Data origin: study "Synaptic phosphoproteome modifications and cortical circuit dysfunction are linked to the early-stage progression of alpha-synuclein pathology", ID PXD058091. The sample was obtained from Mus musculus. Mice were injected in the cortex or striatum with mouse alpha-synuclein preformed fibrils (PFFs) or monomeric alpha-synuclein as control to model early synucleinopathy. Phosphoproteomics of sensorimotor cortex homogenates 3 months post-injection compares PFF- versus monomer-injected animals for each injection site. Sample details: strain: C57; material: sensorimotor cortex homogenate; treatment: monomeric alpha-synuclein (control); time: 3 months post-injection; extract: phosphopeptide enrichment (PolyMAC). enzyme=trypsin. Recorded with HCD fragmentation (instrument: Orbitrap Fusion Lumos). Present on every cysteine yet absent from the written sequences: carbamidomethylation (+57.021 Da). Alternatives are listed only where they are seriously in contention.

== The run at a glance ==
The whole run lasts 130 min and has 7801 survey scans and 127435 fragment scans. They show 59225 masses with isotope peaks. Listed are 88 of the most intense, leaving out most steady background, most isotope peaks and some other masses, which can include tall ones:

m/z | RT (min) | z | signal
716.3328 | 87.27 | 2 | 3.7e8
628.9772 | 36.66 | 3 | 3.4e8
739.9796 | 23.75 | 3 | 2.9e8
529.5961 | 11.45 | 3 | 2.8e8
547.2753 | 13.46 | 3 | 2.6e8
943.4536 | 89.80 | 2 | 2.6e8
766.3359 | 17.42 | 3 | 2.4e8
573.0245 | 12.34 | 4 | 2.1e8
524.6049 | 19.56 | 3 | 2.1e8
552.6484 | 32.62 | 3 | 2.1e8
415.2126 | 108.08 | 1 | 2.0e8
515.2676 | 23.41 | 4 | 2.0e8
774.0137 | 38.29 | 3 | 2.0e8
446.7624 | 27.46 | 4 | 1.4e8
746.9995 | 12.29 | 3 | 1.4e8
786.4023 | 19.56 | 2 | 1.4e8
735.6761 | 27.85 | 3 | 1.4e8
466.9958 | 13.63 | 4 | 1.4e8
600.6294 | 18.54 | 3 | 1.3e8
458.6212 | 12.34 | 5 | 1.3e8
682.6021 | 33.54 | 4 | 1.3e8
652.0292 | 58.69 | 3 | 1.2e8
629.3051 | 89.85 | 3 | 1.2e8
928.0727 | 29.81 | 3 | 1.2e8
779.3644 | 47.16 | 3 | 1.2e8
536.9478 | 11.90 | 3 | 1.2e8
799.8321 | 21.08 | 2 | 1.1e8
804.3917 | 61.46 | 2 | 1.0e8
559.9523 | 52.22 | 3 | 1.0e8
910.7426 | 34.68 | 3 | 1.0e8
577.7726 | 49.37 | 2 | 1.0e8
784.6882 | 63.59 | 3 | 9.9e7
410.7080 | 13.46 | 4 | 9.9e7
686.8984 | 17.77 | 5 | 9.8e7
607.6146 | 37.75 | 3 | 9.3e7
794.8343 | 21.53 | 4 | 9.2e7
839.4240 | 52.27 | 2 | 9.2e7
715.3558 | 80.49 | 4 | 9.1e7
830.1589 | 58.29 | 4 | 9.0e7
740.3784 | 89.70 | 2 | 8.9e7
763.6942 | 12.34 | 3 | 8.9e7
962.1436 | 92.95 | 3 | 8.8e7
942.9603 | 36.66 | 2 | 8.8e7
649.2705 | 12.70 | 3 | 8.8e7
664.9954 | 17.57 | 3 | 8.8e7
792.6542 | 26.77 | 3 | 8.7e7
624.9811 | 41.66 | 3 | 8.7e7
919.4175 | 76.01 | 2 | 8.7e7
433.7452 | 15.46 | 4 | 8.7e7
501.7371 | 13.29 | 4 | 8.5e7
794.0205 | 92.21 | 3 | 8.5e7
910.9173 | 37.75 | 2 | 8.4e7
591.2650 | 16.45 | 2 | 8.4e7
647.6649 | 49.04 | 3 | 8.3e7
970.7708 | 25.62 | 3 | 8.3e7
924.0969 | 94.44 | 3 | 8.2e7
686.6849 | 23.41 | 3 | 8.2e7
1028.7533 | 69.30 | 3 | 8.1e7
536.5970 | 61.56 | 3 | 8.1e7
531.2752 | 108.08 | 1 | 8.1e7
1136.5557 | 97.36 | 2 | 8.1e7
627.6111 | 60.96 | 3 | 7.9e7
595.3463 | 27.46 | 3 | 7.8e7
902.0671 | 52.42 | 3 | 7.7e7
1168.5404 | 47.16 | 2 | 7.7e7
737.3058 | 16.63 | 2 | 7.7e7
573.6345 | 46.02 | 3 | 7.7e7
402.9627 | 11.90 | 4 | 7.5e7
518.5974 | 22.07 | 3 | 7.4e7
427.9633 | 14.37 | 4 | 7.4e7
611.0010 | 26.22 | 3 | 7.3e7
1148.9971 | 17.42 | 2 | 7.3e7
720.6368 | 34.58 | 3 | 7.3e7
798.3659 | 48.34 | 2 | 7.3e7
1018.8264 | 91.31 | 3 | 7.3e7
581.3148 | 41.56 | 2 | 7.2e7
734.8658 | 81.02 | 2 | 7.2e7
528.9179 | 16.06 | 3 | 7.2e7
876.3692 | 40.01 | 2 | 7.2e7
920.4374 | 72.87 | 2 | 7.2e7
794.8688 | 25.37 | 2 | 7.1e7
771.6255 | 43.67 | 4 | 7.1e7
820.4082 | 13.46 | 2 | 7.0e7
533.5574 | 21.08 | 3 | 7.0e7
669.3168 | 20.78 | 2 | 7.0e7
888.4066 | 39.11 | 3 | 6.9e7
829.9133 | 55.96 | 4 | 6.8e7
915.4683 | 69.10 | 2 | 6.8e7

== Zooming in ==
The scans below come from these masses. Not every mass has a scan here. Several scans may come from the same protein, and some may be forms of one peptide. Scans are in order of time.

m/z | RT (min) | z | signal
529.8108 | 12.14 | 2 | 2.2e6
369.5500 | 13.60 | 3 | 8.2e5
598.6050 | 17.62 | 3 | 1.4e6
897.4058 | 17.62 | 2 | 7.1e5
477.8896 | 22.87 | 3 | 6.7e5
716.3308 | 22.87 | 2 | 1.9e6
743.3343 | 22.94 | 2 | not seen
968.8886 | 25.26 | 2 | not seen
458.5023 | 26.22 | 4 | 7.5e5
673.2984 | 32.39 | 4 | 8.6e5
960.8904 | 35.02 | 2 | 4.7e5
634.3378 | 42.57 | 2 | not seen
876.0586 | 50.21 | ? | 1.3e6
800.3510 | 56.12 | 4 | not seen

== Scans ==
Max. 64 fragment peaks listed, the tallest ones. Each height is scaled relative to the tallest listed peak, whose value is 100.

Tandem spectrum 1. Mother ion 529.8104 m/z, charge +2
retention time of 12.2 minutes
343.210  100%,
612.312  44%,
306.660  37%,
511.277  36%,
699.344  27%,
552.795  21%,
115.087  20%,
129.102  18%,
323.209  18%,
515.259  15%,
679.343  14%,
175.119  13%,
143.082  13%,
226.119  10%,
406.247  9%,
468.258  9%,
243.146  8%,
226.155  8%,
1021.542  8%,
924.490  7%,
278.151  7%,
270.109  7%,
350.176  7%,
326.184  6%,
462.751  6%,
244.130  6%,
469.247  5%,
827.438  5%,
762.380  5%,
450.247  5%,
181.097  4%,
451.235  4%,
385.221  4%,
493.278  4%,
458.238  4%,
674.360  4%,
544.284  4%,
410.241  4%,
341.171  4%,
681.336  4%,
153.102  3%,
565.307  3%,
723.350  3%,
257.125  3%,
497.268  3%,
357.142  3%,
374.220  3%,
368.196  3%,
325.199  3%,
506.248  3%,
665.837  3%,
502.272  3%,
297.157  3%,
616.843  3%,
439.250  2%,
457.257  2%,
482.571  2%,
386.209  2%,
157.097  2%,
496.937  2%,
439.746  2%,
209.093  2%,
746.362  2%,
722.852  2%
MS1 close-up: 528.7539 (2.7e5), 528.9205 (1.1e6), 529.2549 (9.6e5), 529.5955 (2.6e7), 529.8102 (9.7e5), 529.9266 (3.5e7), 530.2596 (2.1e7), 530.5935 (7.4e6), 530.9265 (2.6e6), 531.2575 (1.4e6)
Possible peptides:
  KNPGFAAVVR, 0.40
Protein: FYVE, RhoGEF and PH domain-containing protein 6 (Fgd6, Q69ZL1), if the peptide is right
Peak identities:
* 175.12 = y1
* 226.12 = b2-NH3
* 243.15 = b2
* 457.26 = y9-NH3++
* 544.28 = b5

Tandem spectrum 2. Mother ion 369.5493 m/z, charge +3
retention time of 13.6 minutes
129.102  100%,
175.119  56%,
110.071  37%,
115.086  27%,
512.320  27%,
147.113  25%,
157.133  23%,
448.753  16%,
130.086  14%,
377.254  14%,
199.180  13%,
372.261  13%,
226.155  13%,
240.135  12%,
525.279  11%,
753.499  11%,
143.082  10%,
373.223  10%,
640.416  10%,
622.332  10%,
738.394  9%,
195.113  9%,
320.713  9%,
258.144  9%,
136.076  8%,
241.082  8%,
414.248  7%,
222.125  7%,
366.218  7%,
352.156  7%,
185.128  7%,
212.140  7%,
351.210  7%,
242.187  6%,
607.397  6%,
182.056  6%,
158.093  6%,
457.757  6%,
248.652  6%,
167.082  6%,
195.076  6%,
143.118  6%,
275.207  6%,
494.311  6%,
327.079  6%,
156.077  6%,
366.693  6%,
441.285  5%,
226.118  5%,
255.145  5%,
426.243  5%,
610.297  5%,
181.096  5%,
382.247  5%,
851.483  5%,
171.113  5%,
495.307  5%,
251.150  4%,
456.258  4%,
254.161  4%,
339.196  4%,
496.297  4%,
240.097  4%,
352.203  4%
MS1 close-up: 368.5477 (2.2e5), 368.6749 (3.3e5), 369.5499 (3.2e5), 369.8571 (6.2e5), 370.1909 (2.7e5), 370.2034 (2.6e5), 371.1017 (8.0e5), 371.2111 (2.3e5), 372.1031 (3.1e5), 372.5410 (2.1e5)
Possible peptides:
  AAILKAS[Phospho]PKK, 0.99
Protein: Large ribosomal subunit protein eL14 (Rpl14, Q9CR57)
Peak identities:
* 115.09 = a2
* 129.10 = y1-H2O
* 130.09 = y1-NH3
* 143.08 = b2
* 147.11 = y1
* 275.21 = y2
* 320.71 = y6-H3PO4++
* 372.26 = y3
* 377.25 = y7-H3PO4++
* 426.24 = y7++
* 441.29 = y4-H3PO4
* 512.32 = y5-H3PO4
* 610.30 = y5
* 640.42 = y6-H3PO4
* 738.39 = y6
* 753.50 = y7-H3PO4
* 851.48 = y7

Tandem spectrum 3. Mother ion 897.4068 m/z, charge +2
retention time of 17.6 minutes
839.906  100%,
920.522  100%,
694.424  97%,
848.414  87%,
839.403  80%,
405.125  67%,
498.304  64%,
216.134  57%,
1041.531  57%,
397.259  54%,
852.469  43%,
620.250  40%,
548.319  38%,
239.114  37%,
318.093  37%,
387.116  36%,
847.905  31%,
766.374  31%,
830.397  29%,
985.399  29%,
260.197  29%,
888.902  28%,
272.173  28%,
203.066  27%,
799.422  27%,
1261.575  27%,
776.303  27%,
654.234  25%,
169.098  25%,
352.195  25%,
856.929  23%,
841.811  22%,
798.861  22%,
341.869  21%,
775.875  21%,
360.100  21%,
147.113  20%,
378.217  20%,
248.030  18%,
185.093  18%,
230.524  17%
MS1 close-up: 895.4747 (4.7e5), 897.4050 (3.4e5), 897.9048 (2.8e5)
Possible peptides:
  SDDSKSSS[Phospho]PEPVTHLK, 0.85
  SDDSKSS[Phospho]SPEPVTHLK, 0.10
  SDDSKS[Phospho]SSPEPVTHLK, 0.05
Protein: Rho GTPase-activating protein 1 (Arhgap1, Q5FWK3)
Peak identities (first sequence):
* 147.11 = y1
* 203.07 = b2
* 216.13 = int SK
* 239.11 = int TH
* 260.20 = y2
* 318.09 = b3
* 352.20 = int THL
* 387.12 = b4-H2O
* 397.26 = y3
* 405.13 = b4
* 498.30 = y4
* 548.32 = int PVTHL
* 620.25 = b6
* 694.42 = y6
* 776.30 = b8-H3PO4
* 848.41 = prec-H3PO4++
* 920.52 = y8
* 1261.58 = y11

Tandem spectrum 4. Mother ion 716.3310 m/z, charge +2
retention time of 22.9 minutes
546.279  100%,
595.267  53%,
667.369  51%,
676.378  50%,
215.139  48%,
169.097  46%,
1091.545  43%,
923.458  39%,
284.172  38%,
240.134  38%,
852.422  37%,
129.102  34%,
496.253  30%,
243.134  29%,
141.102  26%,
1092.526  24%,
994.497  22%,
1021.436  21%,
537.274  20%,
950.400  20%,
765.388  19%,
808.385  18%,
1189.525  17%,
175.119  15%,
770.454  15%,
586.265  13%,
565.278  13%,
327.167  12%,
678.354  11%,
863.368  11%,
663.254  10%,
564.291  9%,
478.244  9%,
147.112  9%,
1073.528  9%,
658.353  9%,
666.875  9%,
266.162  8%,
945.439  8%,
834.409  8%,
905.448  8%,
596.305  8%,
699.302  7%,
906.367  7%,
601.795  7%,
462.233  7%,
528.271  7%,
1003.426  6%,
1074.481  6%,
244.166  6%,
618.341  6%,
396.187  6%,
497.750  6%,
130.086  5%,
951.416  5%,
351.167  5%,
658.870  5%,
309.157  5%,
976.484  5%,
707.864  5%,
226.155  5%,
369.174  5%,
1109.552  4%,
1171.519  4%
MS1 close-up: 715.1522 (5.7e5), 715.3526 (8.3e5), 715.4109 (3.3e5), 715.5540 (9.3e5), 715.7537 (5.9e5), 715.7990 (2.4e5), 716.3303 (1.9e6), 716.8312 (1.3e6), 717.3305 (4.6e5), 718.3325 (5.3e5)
Possible peptides:
  LEPAASSLS[Phospho]PDHK, 0.99
Protein: PALM2-AKAP2 fusion protein (Pakap, O54931)
Peak identities:
* 129.10 = y1-H2O
* 130.09 = y1-NH3
* 141.10 = int PA-CO
* 147.11 = y1
* 169.10 = int PA
* 215.14 = a2
* 240.13 = int PAA
* 243.13 = b2
* 266.16 = y2-H2O
* 284.17 = y2
* 327.17 = int PAAS
* 462.23 = y9-H3PO4++
* 478.24 = y4-H2O
* 496.25 = y4
* 497.75 = y10-H3PO4++
* 546.28 = y11-H3PO4++
* 565.28 = y5-H3PO4
* 586.27 = y11-H2O++
* 595.27 = y11++
* 663.25 = y5
* 678.35 = y6-H3PO4
* 765.39 = y7-H3PO4
* 852.42 = y8-H3PO4
* 863.37 = y7
* 923.46 = y9-H3PO4
* 950.40 = y8
* 994.50 = y10-H3PO4
* 1003.43 = y9-H2O
* 1021.44 = y9
* 1091.55 = y11-H3PO4
* 1171.52 = y11-H2O
* 1189.53 = y11

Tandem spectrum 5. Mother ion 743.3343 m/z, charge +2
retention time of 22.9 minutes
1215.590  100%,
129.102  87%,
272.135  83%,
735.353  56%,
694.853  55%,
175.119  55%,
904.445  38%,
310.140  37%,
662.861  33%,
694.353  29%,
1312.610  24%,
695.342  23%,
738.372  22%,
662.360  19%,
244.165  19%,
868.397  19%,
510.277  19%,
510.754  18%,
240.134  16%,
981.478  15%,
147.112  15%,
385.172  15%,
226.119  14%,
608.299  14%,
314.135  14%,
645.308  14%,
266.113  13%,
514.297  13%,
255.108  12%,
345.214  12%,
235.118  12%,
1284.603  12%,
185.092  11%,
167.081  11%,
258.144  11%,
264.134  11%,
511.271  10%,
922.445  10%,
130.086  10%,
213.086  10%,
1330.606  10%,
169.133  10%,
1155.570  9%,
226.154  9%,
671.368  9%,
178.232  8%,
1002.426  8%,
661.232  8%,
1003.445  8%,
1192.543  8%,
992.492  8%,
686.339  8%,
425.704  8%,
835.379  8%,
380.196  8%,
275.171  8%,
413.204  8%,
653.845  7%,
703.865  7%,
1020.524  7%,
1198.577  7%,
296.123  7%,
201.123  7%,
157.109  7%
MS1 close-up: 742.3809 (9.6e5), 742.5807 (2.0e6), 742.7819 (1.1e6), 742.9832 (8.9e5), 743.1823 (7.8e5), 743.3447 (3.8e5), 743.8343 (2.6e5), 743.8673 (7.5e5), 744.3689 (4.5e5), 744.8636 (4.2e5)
Possible peptides:
  VPSEAPS[Phospho]PMPTHR, 0.90
Protein: Sodium-dependent neutral amino acid transporter SLC6A17 (Slc6a17, Q8BJI1)
Peak identities:
* 157.11 = y1-H2O
* 169.13 = a2
* 175.12 = y1
* 413.20 = b4
* 510.28 = y4
* 694.35 = prec-H3PO4++
* 738.37 = y6
* 904.45 = y8-H3PO4
* 1002.43 = y8
Another precursor seems to contribute: RDPHLACVAYER, charge 2, m/z 743.87; its peaks: b2 272.14, y7 868.40, y8 981.48, y10 1215.59, b11 1312.61

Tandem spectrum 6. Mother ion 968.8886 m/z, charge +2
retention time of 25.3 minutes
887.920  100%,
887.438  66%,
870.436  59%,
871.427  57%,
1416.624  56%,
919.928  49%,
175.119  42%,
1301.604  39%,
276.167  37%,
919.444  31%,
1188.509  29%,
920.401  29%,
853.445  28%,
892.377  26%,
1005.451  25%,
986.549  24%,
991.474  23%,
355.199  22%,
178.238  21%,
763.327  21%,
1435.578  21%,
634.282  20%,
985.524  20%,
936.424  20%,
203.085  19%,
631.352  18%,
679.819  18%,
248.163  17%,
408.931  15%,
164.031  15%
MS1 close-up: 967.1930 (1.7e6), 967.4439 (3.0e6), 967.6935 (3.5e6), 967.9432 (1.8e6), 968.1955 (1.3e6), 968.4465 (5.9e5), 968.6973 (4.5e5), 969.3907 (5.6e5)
Possible peptides:
  M[Oxidation]M[Oxidation]KDIS[Phospho]NLEENDETR, 0.99
Protein: Sodium-dependent neutral amino acid transporter SLC6A17 (Slc6a17, Q8BJI1)
Peak identities:
* 175.12 = y1
* 276.17 = y2
* 634.28 = y5
* 763.33 = y6
* 892.38 = y7
* 1005.45 = y8
* 1188.51 = y10-H3PO4
* 1301.60 = y11-H3PO4
* 1416.62 = y12-H3PO4

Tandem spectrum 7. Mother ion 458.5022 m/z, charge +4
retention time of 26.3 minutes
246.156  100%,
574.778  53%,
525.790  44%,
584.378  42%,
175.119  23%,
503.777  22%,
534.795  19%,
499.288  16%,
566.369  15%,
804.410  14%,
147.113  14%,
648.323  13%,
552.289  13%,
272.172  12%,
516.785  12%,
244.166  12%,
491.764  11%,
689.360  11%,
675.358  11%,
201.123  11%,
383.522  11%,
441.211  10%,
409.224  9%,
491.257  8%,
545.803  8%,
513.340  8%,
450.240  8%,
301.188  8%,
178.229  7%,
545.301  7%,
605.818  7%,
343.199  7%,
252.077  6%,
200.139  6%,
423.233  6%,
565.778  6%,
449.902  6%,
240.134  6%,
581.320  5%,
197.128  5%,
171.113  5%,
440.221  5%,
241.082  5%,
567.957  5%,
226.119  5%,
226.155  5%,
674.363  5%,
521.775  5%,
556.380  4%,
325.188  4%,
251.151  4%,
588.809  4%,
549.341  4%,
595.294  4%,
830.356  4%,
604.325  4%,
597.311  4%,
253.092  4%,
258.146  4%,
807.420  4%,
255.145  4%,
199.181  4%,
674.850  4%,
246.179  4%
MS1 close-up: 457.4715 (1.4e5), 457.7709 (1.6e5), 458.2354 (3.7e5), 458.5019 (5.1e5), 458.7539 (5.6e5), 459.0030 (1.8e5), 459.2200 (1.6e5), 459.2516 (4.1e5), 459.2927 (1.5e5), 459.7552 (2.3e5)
Possible peptides:
  KLIGTAVPQRTS[Phospho]PTGPK, 0.80
  KLIGTAVPQRT[Phospho]SPTGPK, 0.10
Protein: Microtubule-associated protein RP/EB family member 3 (Mapre3, Q6PER3)
Peak identities (first sequence):
* 147.11 = y1
* 226.16 = y2-H2O
* 244.17 = y2
* 301.19 = y3
* 325.19 = int VPQ
* 343.20 = int IGTA
* 383.52 = y10+++
* 440.22 = y12+++
* 499.29 = y5
* 513.34 = b5
* 525.79 = y10-H3PO4++
* 556.38 = a6
* 565.78 = y10-H2O++
* 566.37 = b6-H2O
* 574.78 = y10++
* 584.38 = b6

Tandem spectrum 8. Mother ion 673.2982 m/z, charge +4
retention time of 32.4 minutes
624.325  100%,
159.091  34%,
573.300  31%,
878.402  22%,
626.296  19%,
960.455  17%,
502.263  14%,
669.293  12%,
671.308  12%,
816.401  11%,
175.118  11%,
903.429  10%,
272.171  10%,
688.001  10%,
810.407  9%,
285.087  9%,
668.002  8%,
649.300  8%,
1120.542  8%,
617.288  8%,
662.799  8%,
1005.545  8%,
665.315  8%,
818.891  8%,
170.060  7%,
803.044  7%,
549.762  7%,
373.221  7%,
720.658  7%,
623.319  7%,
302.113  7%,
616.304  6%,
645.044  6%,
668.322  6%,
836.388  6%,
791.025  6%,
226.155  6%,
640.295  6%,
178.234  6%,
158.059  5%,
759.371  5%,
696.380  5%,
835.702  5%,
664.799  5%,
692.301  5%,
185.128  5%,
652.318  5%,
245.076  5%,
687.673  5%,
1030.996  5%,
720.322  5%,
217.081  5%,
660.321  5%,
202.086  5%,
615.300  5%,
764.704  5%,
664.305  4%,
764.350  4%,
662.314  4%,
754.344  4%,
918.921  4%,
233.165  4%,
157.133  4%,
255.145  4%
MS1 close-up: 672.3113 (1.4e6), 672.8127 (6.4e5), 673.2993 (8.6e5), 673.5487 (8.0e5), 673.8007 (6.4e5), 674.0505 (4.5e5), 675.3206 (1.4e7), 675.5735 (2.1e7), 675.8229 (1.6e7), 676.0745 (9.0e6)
Possible peptides:
  WDETPKTERDT[Phospho]PGHGSGWAETPR, 0.65
  WDET[Phospho]PKTERDTPGHGSGWAETPR, 0.20
  WDETPKT[Phospho]ERDTPGHGSGWAETPR, 0.15
Protein: Splicing factor 3B subunit 1 (Sf3b1, Q99NB9)
Peak identities (first sequence):
* 159.09 = immonium W
* 175.12 = y1
* 255.15 = y2-NH3
* 272.17 = y2
* 302.11 = b2
* 373.22 = y3
* 502.26 = y4
* 573.30 = y5
* 617.29 = y12-H2O++
* 626.30 = y12++
* 671.31 = b11-H3PO4++
* 720.32 = y19+++
* 720.66 = y19+++ 13C
* 759.37 = y6
* 816.40 = y7
* 903.43 = y8
* 960.46 = y9
* 1031.00 = y19-H3PO4++

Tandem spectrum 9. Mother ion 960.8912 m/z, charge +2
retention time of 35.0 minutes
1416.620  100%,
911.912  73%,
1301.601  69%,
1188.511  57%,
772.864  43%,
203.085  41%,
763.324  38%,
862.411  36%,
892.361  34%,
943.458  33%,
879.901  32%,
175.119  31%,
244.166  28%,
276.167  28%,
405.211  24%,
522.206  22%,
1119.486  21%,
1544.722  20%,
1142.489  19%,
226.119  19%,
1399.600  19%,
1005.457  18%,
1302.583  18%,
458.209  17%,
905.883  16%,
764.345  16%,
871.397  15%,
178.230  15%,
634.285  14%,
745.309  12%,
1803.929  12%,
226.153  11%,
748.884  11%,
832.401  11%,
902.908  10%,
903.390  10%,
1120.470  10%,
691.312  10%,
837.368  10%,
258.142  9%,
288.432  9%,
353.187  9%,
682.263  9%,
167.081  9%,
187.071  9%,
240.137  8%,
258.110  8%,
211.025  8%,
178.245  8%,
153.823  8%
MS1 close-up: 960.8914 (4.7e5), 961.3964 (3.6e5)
Relative to scan 6, the neutral mass is about 15.99 Da lighter. Recurring here: that scan's y1, y2, y5, y6, y7 and y8.
Possible peptides:
  MM[Oxidation]KDIS[Phospho]NLEENDETR, 0.55
  M[Oxidation]MKDIS[Phospho]NLEENDETR, 0.45
Protein: Sodium-dependent neutral amino acid transporter SLC6A17 (Slc6a17, Q8BJI1)
Peak identities (first sequence):
* 175.12 = y1
* 276.17 = y2
* 405.21 = y3
* 458.21 = b4-CH4SO
* 522.21 = b4
* 634.29 = y5
* 745.31 = y6-H2O
* 763.32 = y6
* 772.86 = y13-H3PO4++
* 892.36 = y7
* 911.91 = prec-H3PO4++
* 1005.46 = y8
* 1119.49 = y9
* 1188.51 = y10-H3PO4
* 1301.60 = y11-H3PO4
* 1399.60 = y11
* 1416.62 = y12-H3PO4
* 1544.72 = y13-H3PO4

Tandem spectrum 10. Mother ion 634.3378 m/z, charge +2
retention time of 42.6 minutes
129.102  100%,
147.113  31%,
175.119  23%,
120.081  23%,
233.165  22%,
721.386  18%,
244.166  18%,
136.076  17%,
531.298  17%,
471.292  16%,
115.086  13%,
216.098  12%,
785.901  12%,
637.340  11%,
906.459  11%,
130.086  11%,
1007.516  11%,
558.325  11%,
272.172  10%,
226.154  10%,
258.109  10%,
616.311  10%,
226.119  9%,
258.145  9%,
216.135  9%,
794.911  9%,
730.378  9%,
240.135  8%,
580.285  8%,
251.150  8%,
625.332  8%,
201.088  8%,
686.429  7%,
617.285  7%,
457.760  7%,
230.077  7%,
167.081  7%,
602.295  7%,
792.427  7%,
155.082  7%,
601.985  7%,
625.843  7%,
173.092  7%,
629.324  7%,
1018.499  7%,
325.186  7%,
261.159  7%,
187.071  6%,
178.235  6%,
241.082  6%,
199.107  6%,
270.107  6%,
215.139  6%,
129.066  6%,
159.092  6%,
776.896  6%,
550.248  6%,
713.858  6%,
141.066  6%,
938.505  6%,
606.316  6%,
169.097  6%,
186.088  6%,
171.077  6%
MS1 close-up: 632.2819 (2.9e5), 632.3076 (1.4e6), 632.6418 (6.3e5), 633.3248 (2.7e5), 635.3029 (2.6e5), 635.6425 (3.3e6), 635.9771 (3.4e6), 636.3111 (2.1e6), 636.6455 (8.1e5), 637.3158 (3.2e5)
Possible peptides:
  FLTNAYSPVQK, 0.99
Protein: PiggyBac transposable element-derived protein 5 (Pgbd5, D3YZI9)
Peak identities:
* 120.08 = immonium F
* 129.10 = y1-H2O
* 130.09 = y1-NH3
* 136.08 = immonium Y
* 147.11 = y1
* 233.17 = a2
* 258.15 = y2-NH3
* 261.16 = b2
* 325.19 = int PVQ
* 471.29 = y4
* 558.33 = y5
* 625.33 = prec-H2O++
* 721.39 = y6
* 792.43 = y7
* 906.46 = y8
* 1007.52 = y9

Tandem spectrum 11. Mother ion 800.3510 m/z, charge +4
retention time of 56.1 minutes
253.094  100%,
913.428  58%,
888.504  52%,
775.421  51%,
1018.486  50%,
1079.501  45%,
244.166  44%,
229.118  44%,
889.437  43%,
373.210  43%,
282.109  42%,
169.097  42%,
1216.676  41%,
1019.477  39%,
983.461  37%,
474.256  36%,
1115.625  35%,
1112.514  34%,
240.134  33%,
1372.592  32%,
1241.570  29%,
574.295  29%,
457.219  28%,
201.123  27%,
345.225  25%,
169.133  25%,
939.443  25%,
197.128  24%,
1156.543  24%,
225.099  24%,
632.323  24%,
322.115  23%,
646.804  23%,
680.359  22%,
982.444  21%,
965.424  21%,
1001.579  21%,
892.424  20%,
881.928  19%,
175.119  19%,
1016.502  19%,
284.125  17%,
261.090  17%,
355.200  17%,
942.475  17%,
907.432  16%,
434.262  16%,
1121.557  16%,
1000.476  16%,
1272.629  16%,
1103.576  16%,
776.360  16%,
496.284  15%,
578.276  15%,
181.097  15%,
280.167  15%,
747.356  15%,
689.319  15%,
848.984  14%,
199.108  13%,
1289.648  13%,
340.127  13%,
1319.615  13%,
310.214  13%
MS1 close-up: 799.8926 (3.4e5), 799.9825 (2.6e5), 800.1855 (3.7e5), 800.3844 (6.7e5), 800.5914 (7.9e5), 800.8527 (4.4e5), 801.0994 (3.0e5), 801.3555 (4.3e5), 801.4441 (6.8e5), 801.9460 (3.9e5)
Possible peptides:
  DHSSPFYS[Phospho]PSHNGLLADHHESLDNDVAR as its M+1 isotope, 0.30
  DHSS[Phospho]PFYSPSHNGLLADHHESLDNDVAR as its M+1 isotope, 0.25
  DHSSPFY[Phospho]SPSHNGLLADHHESLDNDVAR as its M+1 isotope, 0.20
Protein: PALM2-AKAP2 fusion protein (Pakap, O54931), if the peptide is right
Peak identities (first sequence):
* 175.12 = y1
* 225.10 = a2
* 253.09 = b2
* 322.12 = b3-H2O
* 340.13 = b3
* 345.23 = y3
* 574.30 = y5
* 578.28 = y10++
* 646.80 = y11++
* 689.32 = y6
* 889.44 = y8
* 982.44 = y26+++
* 1000.48 = y9-H2O
* 1018.49 = y9

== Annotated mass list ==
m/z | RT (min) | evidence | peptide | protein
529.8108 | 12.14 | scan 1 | KNPGFAAVVR (only a guess) | Fgd6, if the peptide is right
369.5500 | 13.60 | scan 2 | AAILKAS[Phospho]PKK | Rpl14
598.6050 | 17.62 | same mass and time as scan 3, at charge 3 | SDDSKSSS[Phospho]PEPVTHLK (site uncertain) | Arhgap1
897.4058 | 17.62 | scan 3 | SDDSKSSS[Phospho]PEPVTHLK (site uncertain) | Arhgap1
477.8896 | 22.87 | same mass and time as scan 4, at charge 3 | LEPAASSLS[Phospho]PDHK | Pakap
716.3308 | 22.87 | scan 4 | LEPAASSLS[Phospho]PDHK | Pakap
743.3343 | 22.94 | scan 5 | VPSEAPS[Phospho]PMPTHR | Slc6a17
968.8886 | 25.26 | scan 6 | M[Oxidation]M[Oxidation]KDIS[Phospho]NLEENDETR | Slc6a17
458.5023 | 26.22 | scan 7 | KLIGTAVPQRTS[Phospho]PTGPK (site uncertain) | Mapre3
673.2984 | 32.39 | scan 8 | WDETPKTERDT[Phospho]PGHGSGWAETPR (site uncertain) | Sf3b1
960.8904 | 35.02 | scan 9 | MM[Oxidation]KDIS[Phospho]NLEENDETR (site uncertain) | Slc6a17
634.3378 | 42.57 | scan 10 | FLTNAYSPVQK | Pgbd5
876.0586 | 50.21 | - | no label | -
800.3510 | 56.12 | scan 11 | DHSSPFYS[Phospho]PSHNGLLADHHESLDNDVAR as its M+1 isotope (only a guess) | Pakap, if the peptide is right

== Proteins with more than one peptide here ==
- Scans 5, 6 and 9: 2 peptides of Sodium-dependent neutral amino acid transporter SLC6A17 (Slc6a17, Q8BJI1). These scans cover residues 660-674 and 680-692 of its 727 residues.